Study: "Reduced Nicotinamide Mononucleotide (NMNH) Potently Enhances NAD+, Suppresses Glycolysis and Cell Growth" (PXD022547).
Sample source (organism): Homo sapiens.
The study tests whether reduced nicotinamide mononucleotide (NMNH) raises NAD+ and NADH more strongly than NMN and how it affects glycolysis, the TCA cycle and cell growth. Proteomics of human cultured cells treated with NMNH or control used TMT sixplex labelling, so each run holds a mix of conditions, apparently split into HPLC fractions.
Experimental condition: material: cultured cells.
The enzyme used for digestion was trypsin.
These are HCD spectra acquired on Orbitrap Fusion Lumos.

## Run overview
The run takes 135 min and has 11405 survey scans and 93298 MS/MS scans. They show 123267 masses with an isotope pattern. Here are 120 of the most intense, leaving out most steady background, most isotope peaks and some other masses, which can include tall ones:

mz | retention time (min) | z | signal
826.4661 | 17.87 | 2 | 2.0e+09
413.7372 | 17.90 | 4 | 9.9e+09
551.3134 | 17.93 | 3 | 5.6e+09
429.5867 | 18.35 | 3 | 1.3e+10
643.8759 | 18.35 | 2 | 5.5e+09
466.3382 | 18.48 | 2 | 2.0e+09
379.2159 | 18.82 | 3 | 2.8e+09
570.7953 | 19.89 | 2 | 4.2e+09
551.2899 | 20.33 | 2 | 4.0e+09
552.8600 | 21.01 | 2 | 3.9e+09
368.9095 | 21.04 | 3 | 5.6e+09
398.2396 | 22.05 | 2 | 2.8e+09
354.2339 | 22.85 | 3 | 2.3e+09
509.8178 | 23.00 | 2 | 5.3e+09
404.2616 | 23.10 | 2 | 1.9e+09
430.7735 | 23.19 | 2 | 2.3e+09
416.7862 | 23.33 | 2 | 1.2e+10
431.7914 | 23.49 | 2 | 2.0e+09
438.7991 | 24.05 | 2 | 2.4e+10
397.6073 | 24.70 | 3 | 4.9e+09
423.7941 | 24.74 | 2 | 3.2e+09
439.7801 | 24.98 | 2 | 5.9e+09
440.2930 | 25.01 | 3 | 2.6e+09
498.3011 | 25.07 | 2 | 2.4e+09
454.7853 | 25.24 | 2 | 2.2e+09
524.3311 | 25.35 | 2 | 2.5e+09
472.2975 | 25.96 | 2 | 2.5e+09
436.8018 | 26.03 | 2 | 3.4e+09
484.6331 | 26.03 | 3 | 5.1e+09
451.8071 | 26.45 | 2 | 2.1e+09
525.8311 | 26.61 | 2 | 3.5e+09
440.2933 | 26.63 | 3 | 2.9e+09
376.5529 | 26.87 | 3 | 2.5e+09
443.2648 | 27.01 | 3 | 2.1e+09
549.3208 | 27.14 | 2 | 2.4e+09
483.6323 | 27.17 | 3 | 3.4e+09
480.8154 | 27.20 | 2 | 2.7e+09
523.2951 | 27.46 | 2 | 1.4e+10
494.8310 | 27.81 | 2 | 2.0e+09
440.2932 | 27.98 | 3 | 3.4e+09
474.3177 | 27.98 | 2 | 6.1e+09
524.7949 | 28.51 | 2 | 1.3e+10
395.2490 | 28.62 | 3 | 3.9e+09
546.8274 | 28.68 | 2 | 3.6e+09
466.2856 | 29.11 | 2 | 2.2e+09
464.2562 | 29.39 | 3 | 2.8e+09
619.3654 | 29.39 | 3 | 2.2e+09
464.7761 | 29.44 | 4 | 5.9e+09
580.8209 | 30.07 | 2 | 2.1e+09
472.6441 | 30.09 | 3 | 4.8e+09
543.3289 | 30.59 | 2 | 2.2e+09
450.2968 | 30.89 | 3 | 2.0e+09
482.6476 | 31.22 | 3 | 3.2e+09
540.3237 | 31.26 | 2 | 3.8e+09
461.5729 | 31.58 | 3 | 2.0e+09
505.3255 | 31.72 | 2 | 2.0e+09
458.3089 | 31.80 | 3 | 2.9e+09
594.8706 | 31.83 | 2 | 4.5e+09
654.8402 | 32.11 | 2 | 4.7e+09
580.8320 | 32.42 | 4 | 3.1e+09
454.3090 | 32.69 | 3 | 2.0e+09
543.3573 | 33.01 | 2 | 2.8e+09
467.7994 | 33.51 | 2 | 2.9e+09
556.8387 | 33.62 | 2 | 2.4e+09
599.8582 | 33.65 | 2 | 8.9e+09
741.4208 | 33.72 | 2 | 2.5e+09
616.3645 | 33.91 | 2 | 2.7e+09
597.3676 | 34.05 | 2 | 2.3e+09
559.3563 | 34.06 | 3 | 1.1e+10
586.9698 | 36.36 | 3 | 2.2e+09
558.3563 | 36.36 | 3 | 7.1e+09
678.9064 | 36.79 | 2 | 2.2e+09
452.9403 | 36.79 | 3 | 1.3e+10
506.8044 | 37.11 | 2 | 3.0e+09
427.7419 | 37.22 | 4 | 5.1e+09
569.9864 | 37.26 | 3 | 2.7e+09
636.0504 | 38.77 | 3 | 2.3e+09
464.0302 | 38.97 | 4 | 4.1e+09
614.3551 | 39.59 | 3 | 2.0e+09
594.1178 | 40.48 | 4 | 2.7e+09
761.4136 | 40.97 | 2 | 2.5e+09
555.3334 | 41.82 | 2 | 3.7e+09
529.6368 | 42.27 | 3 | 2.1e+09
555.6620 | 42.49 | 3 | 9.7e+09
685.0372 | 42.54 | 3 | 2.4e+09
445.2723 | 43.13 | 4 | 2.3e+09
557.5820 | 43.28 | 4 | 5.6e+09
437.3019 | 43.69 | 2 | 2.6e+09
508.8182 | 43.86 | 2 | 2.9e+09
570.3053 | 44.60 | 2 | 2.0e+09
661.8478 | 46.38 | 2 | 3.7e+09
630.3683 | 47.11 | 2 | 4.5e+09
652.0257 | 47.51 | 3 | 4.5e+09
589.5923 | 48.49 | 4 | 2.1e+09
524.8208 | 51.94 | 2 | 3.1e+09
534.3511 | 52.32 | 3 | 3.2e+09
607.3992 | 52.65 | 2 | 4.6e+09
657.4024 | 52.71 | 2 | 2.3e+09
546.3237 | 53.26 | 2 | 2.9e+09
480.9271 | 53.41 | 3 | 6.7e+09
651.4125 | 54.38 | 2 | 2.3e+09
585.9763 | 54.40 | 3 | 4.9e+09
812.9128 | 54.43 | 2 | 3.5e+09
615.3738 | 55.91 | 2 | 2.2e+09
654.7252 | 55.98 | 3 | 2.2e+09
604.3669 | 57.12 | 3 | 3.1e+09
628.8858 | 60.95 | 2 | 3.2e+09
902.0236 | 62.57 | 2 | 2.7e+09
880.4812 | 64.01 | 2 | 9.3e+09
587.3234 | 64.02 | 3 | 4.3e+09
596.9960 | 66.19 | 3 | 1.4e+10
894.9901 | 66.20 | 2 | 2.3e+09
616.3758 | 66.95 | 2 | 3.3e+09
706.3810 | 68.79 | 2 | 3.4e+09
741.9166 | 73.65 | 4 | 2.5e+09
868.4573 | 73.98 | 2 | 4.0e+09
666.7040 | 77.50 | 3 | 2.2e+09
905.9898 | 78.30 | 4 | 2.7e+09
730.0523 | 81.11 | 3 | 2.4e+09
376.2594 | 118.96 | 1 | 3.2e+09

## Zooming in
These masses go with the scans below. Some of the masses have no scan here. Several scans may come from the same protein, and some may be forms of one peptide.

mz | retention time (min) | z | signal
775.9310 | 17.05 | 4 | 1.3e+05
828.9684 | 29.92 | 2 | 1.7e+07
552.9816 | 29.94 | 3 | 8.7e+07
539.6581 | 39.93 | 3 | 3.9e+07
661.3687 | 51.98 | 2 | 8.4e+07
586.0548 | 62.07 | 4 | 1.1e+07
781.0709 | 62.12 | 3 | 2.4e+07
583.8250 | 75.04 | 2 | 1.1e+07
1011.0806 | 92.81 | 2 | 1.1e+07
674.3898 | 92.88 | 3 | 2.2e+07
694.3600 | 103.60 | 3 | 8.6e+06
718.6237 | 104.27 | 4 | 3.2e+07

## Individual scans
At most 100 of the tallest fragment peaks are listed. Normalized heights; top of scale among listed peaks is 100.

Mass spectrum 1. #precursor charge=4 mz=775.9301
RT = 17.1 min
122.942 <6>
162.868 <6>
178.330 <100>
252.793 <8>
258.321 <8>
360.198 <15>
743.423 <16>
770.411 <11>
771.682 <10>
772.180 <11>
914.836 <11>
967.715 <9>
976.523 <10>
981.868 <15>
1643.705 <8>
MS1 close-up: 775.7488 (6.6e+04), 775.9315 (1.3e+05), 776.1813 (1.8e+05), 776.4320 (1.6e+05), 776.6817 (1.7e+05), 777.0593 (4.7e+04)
Leading candidate: unidentified

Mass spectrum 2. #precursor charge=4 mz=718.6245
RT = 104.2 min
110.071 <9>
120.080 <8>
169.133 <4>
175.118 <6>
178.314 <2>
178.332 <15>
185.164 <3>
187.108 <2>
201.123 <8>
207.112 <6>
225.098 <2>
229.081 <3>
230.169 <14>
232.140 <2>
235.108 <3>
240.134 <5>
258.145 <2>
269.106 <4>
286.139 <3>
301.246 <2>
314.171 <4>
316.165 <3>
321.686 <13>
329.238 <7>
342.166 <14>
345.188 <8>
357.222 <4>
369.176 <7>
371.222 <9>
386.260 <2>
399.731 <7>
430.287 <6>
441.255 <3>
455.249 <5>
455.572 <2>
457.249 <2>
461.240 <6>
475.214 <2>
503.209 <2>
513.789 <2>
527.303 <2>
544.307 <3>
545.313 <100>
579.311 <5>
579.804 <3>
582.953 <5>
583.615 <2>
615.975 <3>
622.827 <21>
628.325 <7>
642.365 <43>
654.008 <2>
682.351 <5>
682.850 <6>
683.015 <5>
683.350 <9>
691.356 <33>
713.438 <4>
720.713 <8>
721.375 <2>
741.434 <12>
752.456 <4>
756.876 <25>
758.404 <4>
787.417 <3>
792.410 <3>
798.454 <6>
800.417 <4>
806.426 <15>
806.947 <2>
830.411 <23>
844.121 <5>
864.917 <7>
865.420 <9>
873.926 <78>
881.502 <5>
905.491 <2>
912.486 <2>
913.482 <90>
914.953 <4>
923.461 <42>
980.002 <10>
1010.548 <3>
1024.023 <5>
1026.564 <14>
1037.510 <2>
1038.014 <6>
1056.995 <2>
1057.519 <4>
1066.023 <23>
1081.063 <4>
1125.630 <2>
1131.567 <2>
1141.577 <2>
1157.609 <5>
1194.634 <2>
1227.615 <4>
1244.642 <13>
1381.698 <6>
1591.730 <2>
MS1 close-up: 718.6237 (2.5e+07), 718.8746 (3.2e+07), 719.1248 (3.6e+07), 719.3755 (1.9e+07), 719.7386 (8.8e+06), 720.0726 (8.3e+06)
Leading candidate: (+229.16)-VTDPVGDIVSFMHSFEEK(+229.16)YGR
Conf.: high
Source protein: FAS-associated factor 2 (FAF2, Q96CS3)
What each peak is: 110.07 imm(H) | 120.08 imm(F) | 175.12 y1 | 187.11 internal-VS | 207.11 internal-SF-CO | 225.10 internal-HS | 230.17 whole tag | 232.14 y2 | 235.11 internal-SF | 269.11 internal-MH | 286.14 internal-GDI | 301.25 a1 | 329.24 b1 | 369.18 internal-DPVG | 430.29 b2 | 441.26 y5(2+) | 461.24 y9(3+) | 503.21 internal-SFMH | 527.30 b3-H2O | 545.31 b3 | 579.31 y7(2+) | 582.95 y12(3+) | 615.98 y13(3+) | 622.83 y8(2+) | 642.37 b4 | 682.35 y9-H2O(2+) | 682.85 y9-H2O(2+)+i | 683.35 y9-H2O(2+)+2i | 691.36 y9(2+) | 713.44 a5 | 741.43 b5 | 752.46 y4 | 756.88 y10(2+) | 798.45 b6 | 830.41 y11(2+) | 864.92 y12-H2O(2+) | 865.42 y12-NH3(2+) | 873.93 y12(2+) | 881.50 y5 | 913.48 b7 | 914.95 y13-NH3(2+) | 923.46 y13(2+) | 980.00 y14(2+) | 1010.55 y6 | 1026.56 b8 | 1037.51 y15(2+) | 1038.01 y15(2+)+i | 1057.52 y16-NH3(2+) | 1066.02 y16(2+) | 1125.63 b9 | 1157.61 y7 | 1227.62 y8-NH3 | 1244.64 y8 | 1381.70 y9

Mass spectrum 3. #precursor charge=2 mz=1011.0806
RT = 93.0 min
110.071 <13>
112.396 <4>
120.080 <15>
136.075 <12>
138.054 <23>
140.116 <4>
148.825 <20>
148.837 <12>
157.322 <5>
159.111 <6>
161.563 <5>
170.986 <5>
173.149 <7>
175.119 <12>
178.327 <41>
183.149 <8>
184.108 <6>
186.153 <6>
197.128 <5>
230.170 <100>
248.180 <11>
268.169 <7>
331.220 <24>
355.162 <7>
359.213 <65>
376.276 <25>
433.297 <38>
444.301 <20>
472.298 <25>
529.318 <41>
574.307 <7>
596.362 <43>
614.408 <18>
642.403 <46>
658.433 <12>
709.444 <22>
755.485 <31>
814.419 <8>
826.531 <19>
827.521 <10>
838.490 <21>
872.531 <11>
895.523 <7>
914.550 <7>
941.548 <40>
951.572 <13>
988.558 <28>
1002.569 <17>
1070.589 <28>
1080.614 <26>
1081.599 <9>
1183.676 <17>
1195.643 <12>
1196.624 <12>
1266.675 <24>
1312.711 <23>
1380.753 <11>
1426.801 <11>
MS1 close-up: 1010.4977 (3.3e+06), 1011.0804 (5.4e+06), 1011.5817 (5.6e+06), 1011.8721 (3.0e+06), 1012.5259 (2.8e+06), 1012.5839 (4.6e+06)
Leading candidate: (+229.16)-EIGLLADEIEIYGK(+229.16)
Conf.: high
Source protein: Monofunctional C1-tetrahydrofolate synthase, mitochondrial (MTHFD1L, Q6UB35)
What each peak is: 136.08 imm(Y) | 230.17 whole tag | 331.22 a1 | 359.21 b1 | 376.28 y1 | 433.30 y2 | 444.30 a2 | 472.30 b2 | 529.32 b3 | 596.36 y3 | 614.41 a4 | 642.40 b4 | 709.44 y4 | 755.49 b5 | 826.53 b6 | 838.49 y5 | 941.55 b7 | 951.57 y6 | 1002.57 precursor-NH3(2+) | 1070.59 b8 | 1080.61 y7 | 1183.68 b9 | 1195.64 y8 | 1266.68 y9 | 1312.71 b10

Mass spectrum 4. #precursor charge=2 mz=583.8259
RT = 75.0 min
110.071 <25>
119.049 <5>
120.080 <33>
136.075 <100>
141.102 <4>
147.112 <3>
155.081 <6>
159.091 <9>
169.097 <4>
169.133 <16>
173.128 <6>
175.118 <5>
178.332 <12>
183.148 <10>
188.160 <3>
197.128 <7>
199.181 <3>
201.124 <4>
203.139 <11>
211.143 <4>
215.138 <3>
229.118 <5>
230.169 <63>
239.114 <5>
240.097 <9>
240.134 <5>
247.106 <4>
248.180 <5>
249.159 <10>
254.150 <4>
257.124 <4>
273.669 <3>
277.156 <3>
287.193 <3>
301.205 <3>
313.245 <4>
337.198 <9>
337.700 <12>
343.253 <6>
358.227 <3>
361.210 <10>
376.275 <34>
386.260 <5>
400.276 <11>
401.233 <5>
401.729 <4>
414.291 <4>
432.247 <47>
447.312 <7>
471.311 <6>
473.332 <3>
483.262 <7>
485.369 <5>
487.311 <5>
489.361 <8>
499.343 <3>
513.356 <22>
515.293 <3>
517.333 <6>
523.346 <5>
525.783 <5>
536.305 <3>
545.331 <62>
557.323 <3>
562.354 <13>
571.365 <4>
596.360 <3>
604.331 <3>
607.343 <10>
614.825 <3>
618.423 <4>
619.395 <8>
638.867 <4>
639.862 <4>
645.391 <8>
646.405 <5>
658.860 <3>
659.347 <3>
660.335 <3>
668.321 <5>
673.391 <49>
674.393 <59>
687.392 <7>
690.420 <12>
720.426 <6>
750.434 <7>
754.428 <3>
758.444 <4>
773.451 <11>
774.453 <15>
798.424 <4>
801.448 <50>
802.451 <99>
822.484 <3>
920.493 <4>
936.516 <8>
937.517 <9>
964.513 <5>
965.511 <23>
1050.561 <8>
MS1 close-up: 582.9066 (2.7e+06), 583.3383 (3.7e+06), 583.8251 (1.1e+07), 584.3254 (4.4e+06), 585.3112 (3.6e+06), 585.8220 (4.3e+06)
Leading candidate: (+229.16)-MALQQYLA
Conf.: fairly high
Source protein: Armadillo repeat-containing protein 8 (ARMC8, Q8IUR7)
What each peak is: 136.08 imm(Y) | 203.14 y2 | 230.17 whole tag | 361.21 b1 | 432.25 b2 | 517.33 a3 | 545.33 b3 | 645.39 a4 | 673.39 b4 | 773.45 a5 | 801.45 b5 | 936.52 a6 | 937.52 a6+i | 964.51 b6

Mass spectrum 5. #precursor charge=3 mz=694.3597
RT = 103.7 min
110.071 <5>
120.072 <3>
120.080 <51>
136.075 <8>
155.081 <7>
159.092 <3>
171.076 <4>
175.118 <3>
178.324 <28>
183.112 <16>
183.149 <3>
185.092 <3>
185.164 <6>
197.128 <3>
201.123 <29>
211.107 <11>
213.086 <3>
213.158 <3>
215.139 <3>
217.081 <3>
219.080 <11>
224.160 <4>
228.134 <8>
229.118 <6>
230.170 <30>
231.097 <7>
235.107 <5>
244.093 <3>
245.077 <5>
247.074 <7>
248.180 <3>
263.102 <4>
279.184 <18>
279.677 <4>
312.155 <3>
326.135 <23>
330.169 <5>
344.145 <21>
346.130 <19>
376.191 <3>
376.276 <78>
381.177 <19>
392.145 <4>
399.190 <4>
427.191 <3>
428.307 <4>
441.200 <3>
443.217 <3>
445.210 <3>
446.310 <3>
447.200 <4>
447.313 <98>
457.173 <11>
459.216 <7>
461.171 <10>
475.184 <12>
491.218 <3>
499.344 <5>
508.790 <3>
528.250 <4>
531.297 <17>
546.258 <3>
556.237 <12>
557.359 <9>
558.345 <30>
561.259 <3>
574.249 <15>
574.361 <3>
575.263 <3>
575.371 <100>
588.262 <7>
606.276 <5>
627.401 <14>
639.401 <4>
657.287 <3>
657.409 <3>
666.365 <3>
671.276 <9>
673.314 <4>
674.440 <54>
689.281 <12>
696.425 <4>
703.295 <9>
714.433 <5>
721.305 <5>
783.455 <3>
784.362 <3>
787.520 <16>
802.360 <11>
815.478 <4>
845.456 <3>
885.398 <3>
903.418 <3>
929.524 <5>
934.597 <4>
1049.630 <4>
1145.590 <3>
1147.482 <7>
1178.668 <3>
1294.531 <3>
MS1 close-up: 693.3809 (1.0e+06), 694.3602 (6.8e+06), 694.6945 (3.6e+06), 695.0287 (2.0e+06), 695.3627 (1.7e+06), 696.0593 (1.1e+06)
Leading candidate: EVDMVDITEDFLVQAK(+229.16)
Conf.: high
Source protein: N-terminal Xaa-Pro-Lys N-methyltransferase 1 (NTMT1, Q9BV86)
What each peak is: 120.08 imm(F) | 185.16 internal-LV-CO | 197.13 internal-IT-H2O | 201.12 a2 | 211.11 b2-H2O | 213.09 internal-TE-H2O | 213.16 internal-LV | 215.14 internal-IT | 217.08 internal-ED-CO | 219.08 internal-DM-CO | 224.16 y2(2+) | 228.13 internal-VQ | 229.12 b2 | 230.17 whole tag | 231.10 internal-TE | 235.11 internal-DF-CO | 245.08 internal-ED | 247.07 internal-DM | 263.10 internal-DF | 279.68 y3-NH3(2+) | 326.14 b3-H2O | 344.15 b3 | 376.28 y1 | 392.15 internal-EDF | 445.21 internal-VDMV | 447.31 y2 | 457.17 b4-H2O | 461.17 internal-DMVD | 475.18 b4 | 546.26 a5 | 556.24 b5-H2O | 557.36 y3-H2O | 558.35 y3-NH3 | 574.25 b5 | 575.37 y3 | 657.41 y4-NH3 | 671.28 b6-H2O | 674.44 y4 | 689.28 b6 | 784.36 b7-H2O | 787.52 y5 | 802.36 b7 | 885.40 b8-H2O | 903.42 b8 | 934.60 y6 | 1049.63 y7 | 1147.48 b10 | 1178.67 y8 | 1294.53 b11

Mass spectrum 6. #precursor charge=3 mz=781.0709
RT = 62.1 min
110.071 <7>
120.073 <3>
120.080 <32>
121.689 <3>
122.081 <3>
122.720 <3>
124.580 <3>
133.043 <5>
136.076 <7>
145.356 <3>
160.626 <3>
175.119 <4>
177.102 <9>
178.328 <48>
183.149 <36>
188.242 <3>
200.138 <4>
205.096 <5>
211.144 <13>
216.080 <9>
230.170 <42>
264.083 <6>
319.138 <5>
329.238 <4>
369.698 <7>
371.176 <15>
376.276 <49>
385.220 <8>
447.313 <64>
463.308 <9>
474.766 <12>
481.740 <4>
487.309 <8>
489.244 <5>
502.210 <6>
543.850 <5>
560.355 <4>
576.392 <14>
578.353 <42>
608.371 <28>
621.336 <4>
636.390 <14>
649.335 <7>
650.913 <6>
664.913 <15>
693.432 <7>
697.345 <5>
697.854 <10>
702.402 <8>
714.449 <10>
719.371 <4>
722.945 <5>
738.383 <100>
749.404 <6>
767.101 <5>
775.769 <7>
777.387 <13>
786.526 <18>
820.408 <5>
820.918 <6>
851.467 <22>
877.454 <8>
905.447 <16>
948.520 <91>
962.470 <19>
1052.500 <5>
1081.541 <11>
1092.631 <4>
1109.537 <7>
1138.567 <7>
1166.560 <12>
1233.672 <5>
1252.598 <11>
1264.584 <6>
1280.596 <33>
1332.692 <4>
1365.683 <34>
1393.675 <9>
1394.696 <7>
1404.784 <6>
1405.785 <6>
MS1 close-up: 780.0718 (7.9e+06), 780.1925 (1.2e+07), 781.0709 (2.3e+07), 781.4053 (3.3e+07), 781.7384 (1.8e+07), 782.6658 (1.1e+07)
Leading candidate: IDRYTQQGFGNLPIC(+57.02)MAK(+229.16)
Conf.: high
Source protein: Monofunctional C1-tetrahydrofolate synthase, mitochondrial (MTHFD1L, Q6UB35)
What each peak is: 120.08 imm(F) | 133.04 imm(C(cam)) | 136.08 imm(Y) | 177.10 internal-GF-CO | 183.15 internal-LP-CO | 205.10 internal-GF | 211.14 internal-LP | 230.17 whole tag | 319.14 internal-FGN | 369.70 y4(2+) | 371.18 internal-PIC(+57.02) | 376.28 y1 | 385.22 b3 | 447.31 y2 | 474.77 y6(2+) | 481.74 b8(2+) | 578.35 y3 | 621.34 a5 | 649.34 b5 | 697.35 b12(2+) | 738.38 y4 | 777.39 b6 | 851.47 y5 | 877.45 a7 | 905.45 b7 | 948.52 y6 | 962.47 b8 | 1081.54 a9 | 1109.54 b9 | 1138.57 a10 | 1166.56 b10 | 1252.60 a11 | 1280.60 b11 | 1365.68 a12 | 1393.68 b12

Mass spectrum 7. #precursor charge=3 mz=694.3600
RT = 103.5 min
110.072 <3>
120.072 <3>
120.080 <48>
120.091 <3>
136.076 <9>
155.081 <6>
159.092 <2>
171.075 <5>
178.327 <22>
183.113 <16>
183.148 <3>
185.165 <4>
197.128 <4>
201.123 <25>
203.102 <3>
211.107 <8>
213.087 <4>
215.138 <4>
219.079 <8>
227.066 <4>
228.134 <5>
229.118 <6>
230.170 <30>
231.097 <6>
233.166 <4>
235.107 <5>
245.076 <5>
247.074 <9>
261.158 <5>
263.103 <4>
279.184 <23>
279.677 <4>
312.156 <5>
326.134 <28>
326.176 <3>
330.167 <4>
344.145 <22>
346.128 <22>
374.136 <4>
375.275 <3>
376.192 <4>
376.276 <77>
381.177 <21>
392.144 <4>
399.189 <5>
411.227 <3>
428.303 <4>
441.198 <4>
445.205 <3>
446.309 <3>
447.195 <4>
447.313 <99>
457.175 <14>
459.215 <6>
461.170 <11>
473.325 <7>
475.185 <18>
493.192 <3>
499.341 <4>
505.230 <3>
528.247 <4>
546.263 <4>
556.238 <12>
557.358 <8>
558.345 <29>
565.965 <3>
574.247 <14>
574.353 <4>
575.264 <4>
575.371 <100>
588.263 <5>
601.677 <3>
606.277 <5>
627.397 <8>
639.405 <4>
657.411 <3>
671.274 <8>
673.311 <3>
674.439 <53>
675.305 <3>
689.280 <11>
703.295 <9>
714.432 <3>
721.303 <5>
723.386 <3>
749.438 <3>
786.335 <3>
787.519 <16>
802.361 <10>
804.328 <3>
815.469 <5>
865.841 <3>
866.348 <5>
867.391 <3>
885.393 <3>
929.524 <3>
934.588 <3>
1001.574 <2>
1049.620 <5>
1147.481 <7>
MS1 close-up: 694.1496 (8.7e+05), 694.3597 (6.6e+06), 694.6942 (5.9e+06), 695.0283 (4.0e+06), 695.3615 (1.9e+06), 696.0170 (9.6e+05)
Same precursor as scan 5 and at about the same time. Recurring here: scan 5's b10, y1, y2, y3, y4, y5, y6 and y7.
Leading candidate: EVDMVDITEDFLVQAK(+229.16)
Conf.: high
Source protein: N-terminal Xaa-Pro-Lys N-methyltransferase 1 (NTMT1, Q9BV86)
What each peak is: 120.08 imm(F) | 197.13 internal-IT-H2O | 201.12 a2 | 203.10 internal-TE-CO | 211.11 b2-H2O | 213.09 internal-TE-H2O | 215.14 internal-IT | 219.08 internal-DM-CO | 227.07 internal-ED-H2O | 228.13 internal-VQ | 229.12 b2 | 230.17 whole tag | 231.10 internal-TE | 233.17 internal-FL-CO | 235.11 internal-DF-CO | 245.08 internal-ED | 247.07 internal-DM | 261.16 internal-FL | 263.10 internal-DF | 279.68 y3-NH3(2+) | 312.16 internal-DIT-H2O | 326.13 b3-H2O | 330.17 internal-DIT | 344.15 b3 | 374.14 internal-EDF-H2O | 376.28 y1 | 392.14 internal-EDF | 447.31 y2 | 457.18 b4-H2O | 461.17 internal-DMVD | 475.19 b4 | 493.19 internal-TEDF | 505.23 internal-EDFL | 546.26 a5 | 556.24 b5-H2O | 557.36 y3-H2O | 558.35 y3-NH3 | 574.25 b5 | 575.37 y3 | 657.41 y4-NH3 | 671.27 b6-H2O | 674.44 y4 | 689.28 b6 | 787.52 y5 | 802.36 b7 | 885.39 b8-H2O | 934.59 y6 | 1049.62 y7 | 1147.48 b10

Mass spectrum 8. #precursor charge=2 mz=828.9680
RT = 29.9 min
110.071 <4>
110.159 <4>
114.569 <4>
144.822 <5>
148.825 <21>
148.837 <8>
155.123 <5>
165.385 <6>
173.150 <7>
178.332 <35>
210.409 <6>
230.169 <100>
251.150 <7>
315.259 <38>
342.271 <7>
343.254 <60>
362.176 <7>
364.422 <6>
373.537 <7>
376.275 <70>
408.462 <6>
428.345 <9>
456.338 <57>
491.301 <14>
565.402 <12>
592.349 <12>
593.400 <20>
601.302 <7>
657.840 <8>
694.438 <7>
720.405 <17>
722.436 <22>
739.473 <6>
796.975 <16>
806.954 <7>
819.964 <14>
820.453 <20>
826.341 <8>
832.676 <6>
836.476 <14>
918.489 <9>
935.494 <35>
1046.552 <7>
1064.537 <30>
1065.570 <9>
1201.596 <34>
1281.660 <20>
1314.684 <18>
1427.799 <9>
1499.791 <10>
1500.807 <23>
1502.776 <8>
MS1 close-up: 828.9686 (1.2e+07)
Leading candidate: (+229.16)-ILHENTQTDK(+229.16)
Conf.: high
Source protein: Monofunctional C1-tetrahydrofolate synthase, mitochondrial (MTHFD1L, Q6UB35)
What each peak is: 110.07 imm(H) | 230.17 whole tag | 251.15 internal-LH | 315.26 a1 | 343.25 b1 | 376.28 y1 | 428.35 a2 | 456.34 b2 | 491.30 y2 | 565.40 a3 | 592.35 y3 | 593.40 b3 | 601.30 y8(2+) | 657.84 y9(2+) | 694.44 a4 | 720.41 y4 | 722.44 b4 | 819.96 precursor-H2O(2+) | 820.45 precursor-NH3(2+) | 836.48 b5 | 935.49 y6 | 1064.54 y7 | 1201.60 y8 | 1281.66 b9 | 1314.68 y9

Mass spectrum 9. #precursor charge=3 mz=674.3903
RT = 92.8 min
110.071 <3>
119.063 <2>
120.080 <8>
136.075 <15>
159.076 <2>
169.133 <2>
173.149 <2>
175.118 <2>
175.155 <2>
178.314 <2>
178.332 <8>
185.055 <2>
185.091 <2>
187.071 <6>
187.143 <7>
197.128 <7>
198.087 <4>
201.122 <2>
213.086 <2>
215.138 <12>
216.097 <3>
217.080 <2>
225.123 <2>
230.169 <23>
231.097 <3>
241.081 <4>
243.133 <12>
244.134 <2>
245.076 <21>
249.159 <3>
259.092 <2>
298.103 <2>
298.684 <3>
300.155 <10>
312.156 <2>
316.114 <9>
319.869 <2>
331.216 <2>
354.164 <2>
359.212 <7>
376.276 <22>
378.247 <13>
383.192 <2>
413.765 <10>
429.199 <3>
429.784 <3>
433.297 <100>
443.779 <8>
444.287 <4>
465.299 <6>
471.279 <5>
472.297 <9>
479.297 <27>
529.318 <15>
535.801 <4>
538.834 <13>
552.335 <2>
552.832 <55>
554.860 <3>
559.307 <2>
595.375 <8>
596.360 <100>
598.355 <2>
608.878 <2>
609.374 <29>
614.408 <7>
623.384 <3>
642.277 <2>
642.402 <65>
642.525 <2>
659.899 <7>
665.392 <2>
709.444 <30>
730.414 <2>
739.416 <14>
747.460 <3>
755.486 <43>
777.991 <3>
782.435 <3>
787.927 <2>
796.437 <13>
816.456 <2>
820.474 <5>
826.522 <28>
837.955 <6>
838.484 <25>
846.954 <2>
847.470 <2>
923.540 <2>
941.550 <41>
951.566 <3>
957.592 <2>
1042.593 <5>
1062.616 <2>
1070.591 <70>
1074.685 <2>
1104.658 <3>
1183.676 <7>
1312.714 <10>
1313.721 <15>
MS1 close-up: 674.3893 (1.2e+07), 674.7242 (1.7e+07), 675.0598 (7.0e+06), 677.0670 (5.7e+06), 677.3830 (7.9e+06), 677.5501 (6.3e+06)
The same neutral mass as scan 3, at another charge and at about the same time. Recurring here: that scan's b9, b10, y1, y2, y3, y4, y5 and y6.
Leading candidate: (+229.16)-EIGLLADEIEIYGK(+229.16)
Conf.: high
Source protein: Monofunctional C1-tetrahydrofolate synthase, mitochondrial (MTHFD1L, Q6UB35)
What each peak is: 136.08 imm(Y) | 159.08 internal-AD-CO | 187.07 internal-AD | 215.14 internal-EI-CO | 217.08 internal-DE-CO | 225.12 internal-EI-H2O | 230.17 whole tag | 243.13 internal-EI | 245.08 internal-DE | 298.10 internal-ADE-H2O | 298.68 y3(2+) | 300.16 internal-LAD | 316.11 internal-ADE | 331.22 a1 | 359.21 b1 | 376.28 y1 | 429.20 internal-LADE | 433.30 y2 | 472.30 b2 | 529.32 b3 | 596.36 y3 | 614.41 a4 | 642.40 b4 | 709.44 y4 | 755.49 b5 | 820.47 y5-H2O | 826.52 b6 | 838.48 y5 | 923.54 b7-H2O | 941.55 b7 | 951.57 y6 | 1042.59 a8 | 1070.59 b8 | 1183.68 b9 | 1312.71 b10 | 1313.72 b10+i

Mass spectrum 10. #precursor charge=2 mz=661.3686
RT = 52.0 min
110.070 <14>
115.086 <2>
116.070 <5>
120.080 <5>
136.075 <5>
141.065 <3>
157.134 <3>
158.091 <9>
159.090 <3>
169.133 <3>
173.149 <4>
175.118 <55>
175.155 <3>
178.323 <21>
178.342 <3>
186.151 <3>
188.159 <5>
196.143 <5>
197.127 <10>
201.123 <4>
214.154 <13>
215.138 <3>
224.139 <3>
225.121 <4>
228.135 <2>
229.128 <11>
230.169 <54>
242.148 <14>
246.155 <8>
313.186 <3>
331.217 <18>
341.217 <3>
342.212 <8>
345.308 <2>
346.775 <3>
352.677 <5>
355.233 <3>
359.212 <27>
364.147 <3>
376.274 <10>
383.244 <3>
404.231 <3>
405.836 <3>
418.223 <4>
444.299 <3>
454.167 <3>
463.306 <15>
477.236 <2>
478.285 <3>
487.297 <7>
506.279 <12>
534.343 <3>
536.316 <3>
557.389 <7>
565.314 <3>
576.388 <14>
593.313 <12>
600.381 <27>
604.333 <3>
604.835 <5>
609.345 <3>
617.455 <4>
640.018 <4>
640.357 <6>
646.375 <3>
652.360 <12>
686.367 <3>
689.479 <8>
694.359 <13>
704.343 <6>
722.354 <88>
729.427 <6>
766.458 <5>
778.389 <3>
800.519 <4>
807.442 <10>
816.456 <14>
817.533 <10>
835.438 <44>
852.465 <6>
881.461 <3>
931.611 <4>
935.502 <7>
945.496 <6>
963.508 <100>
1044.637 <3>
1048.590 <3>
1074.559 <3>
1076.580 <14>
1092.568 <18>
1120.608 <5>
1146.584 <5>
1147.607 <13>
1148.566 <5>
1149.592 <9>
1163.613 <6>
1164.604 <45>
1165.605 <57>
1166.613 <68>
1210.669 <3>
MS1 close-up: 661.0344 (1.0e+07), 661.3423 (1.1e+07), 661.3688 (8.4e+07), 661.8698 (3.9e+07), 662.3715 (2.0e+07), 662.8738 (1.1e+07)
Leading candidate: (+229.16)-EFSEIQLAR
Conf.: high
Source protein: Monofunctional C1-tetrahydrofolate synthase, mitochondrial (MTHFD1L, Q6UB35)
What each peak is: 120.08 imm(F) | 158.09 y1-NH3 | 175.12 y1 | 214.15 internal-IQ-CO | 229.13 y2-NH3 | 230.17 whole tag | 242.15 internal-IQ | 246.16 y2 | 313.19 internal-QLA | 331.22 a1 | 342.21 y3-NH3 | 355.23 internal-IQL | 359.21 b1 | 364.15 internal-FSE | 477.24 internal-FSEI | 478.29 a2 | 487.30 y4 | 506.28 b2 | 565.31 a3 | 593.31 b3 | 600.38 y5 | 652.36 precursor-H2O(2+) | 694.36 a4 | 704.34 b4-H2O | 722.35 b4 | 729.43 y6 | 807.44 a5 | 816.46 y7 | 835.44 b5 | 1048.59 a7 | 1076.58 b7 | 1147.61 b8

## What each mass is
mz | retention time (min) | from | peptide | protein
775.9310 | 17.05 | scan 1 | unknown | -
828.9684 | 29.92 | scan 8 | (+229.16)-ILHENTQTDK(+229.16) | MTHFD1L
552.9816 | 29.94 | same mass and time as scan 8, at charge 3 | (+229.16)-ILHENTQTDK(+229.16) | MTHFD1L
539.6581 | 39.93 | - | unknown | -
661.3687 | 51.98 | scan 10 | (+229.16)-EFSEIQLAR | MTHFD1L
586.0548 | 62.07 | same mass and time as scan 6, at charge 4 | IDRYTQQGFGNLPIC(+57.02)MAK(+229.16) | MTHFD1L
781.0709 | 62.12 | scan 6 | IDRYTQQGFGNLPIC(+57.02)MAK(+229.16) | MTHFD1L
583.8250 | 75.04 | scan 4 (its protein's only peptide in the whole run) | (+229.16)-MALQQYLA | ARMC8 (rests on one peptide)
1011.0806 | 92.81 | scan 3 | (+229.16)-EIGLLADEIEIYGK(+229.16) | MTHFD1L
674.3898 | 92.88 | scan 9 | (+229.16)-EIGLLADEIEIYGK(+229.16) | MTHFD1L
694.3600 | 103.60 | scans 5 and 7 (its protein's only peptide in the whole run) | EVDMVDITEDFLVQAK(+229.16) | NTMT1 (rests on one peptide)
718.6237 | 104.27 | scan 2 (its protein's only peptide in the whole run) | (+229.16)-VTDPVGDIVSFMHSFEEK(+229.16)YGR | FAF2 (rests on one peptide)

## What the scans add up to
- Scans 3, 6, 8, 9 and 10: 4 peptides of Monofunctional C1-tetrahydrofolate synthase, mitochondrial (MTHFD1L, Q6UB35). These scans cover residues 380-393, 507-516, 531-539 and 892-909 of its 978 residues.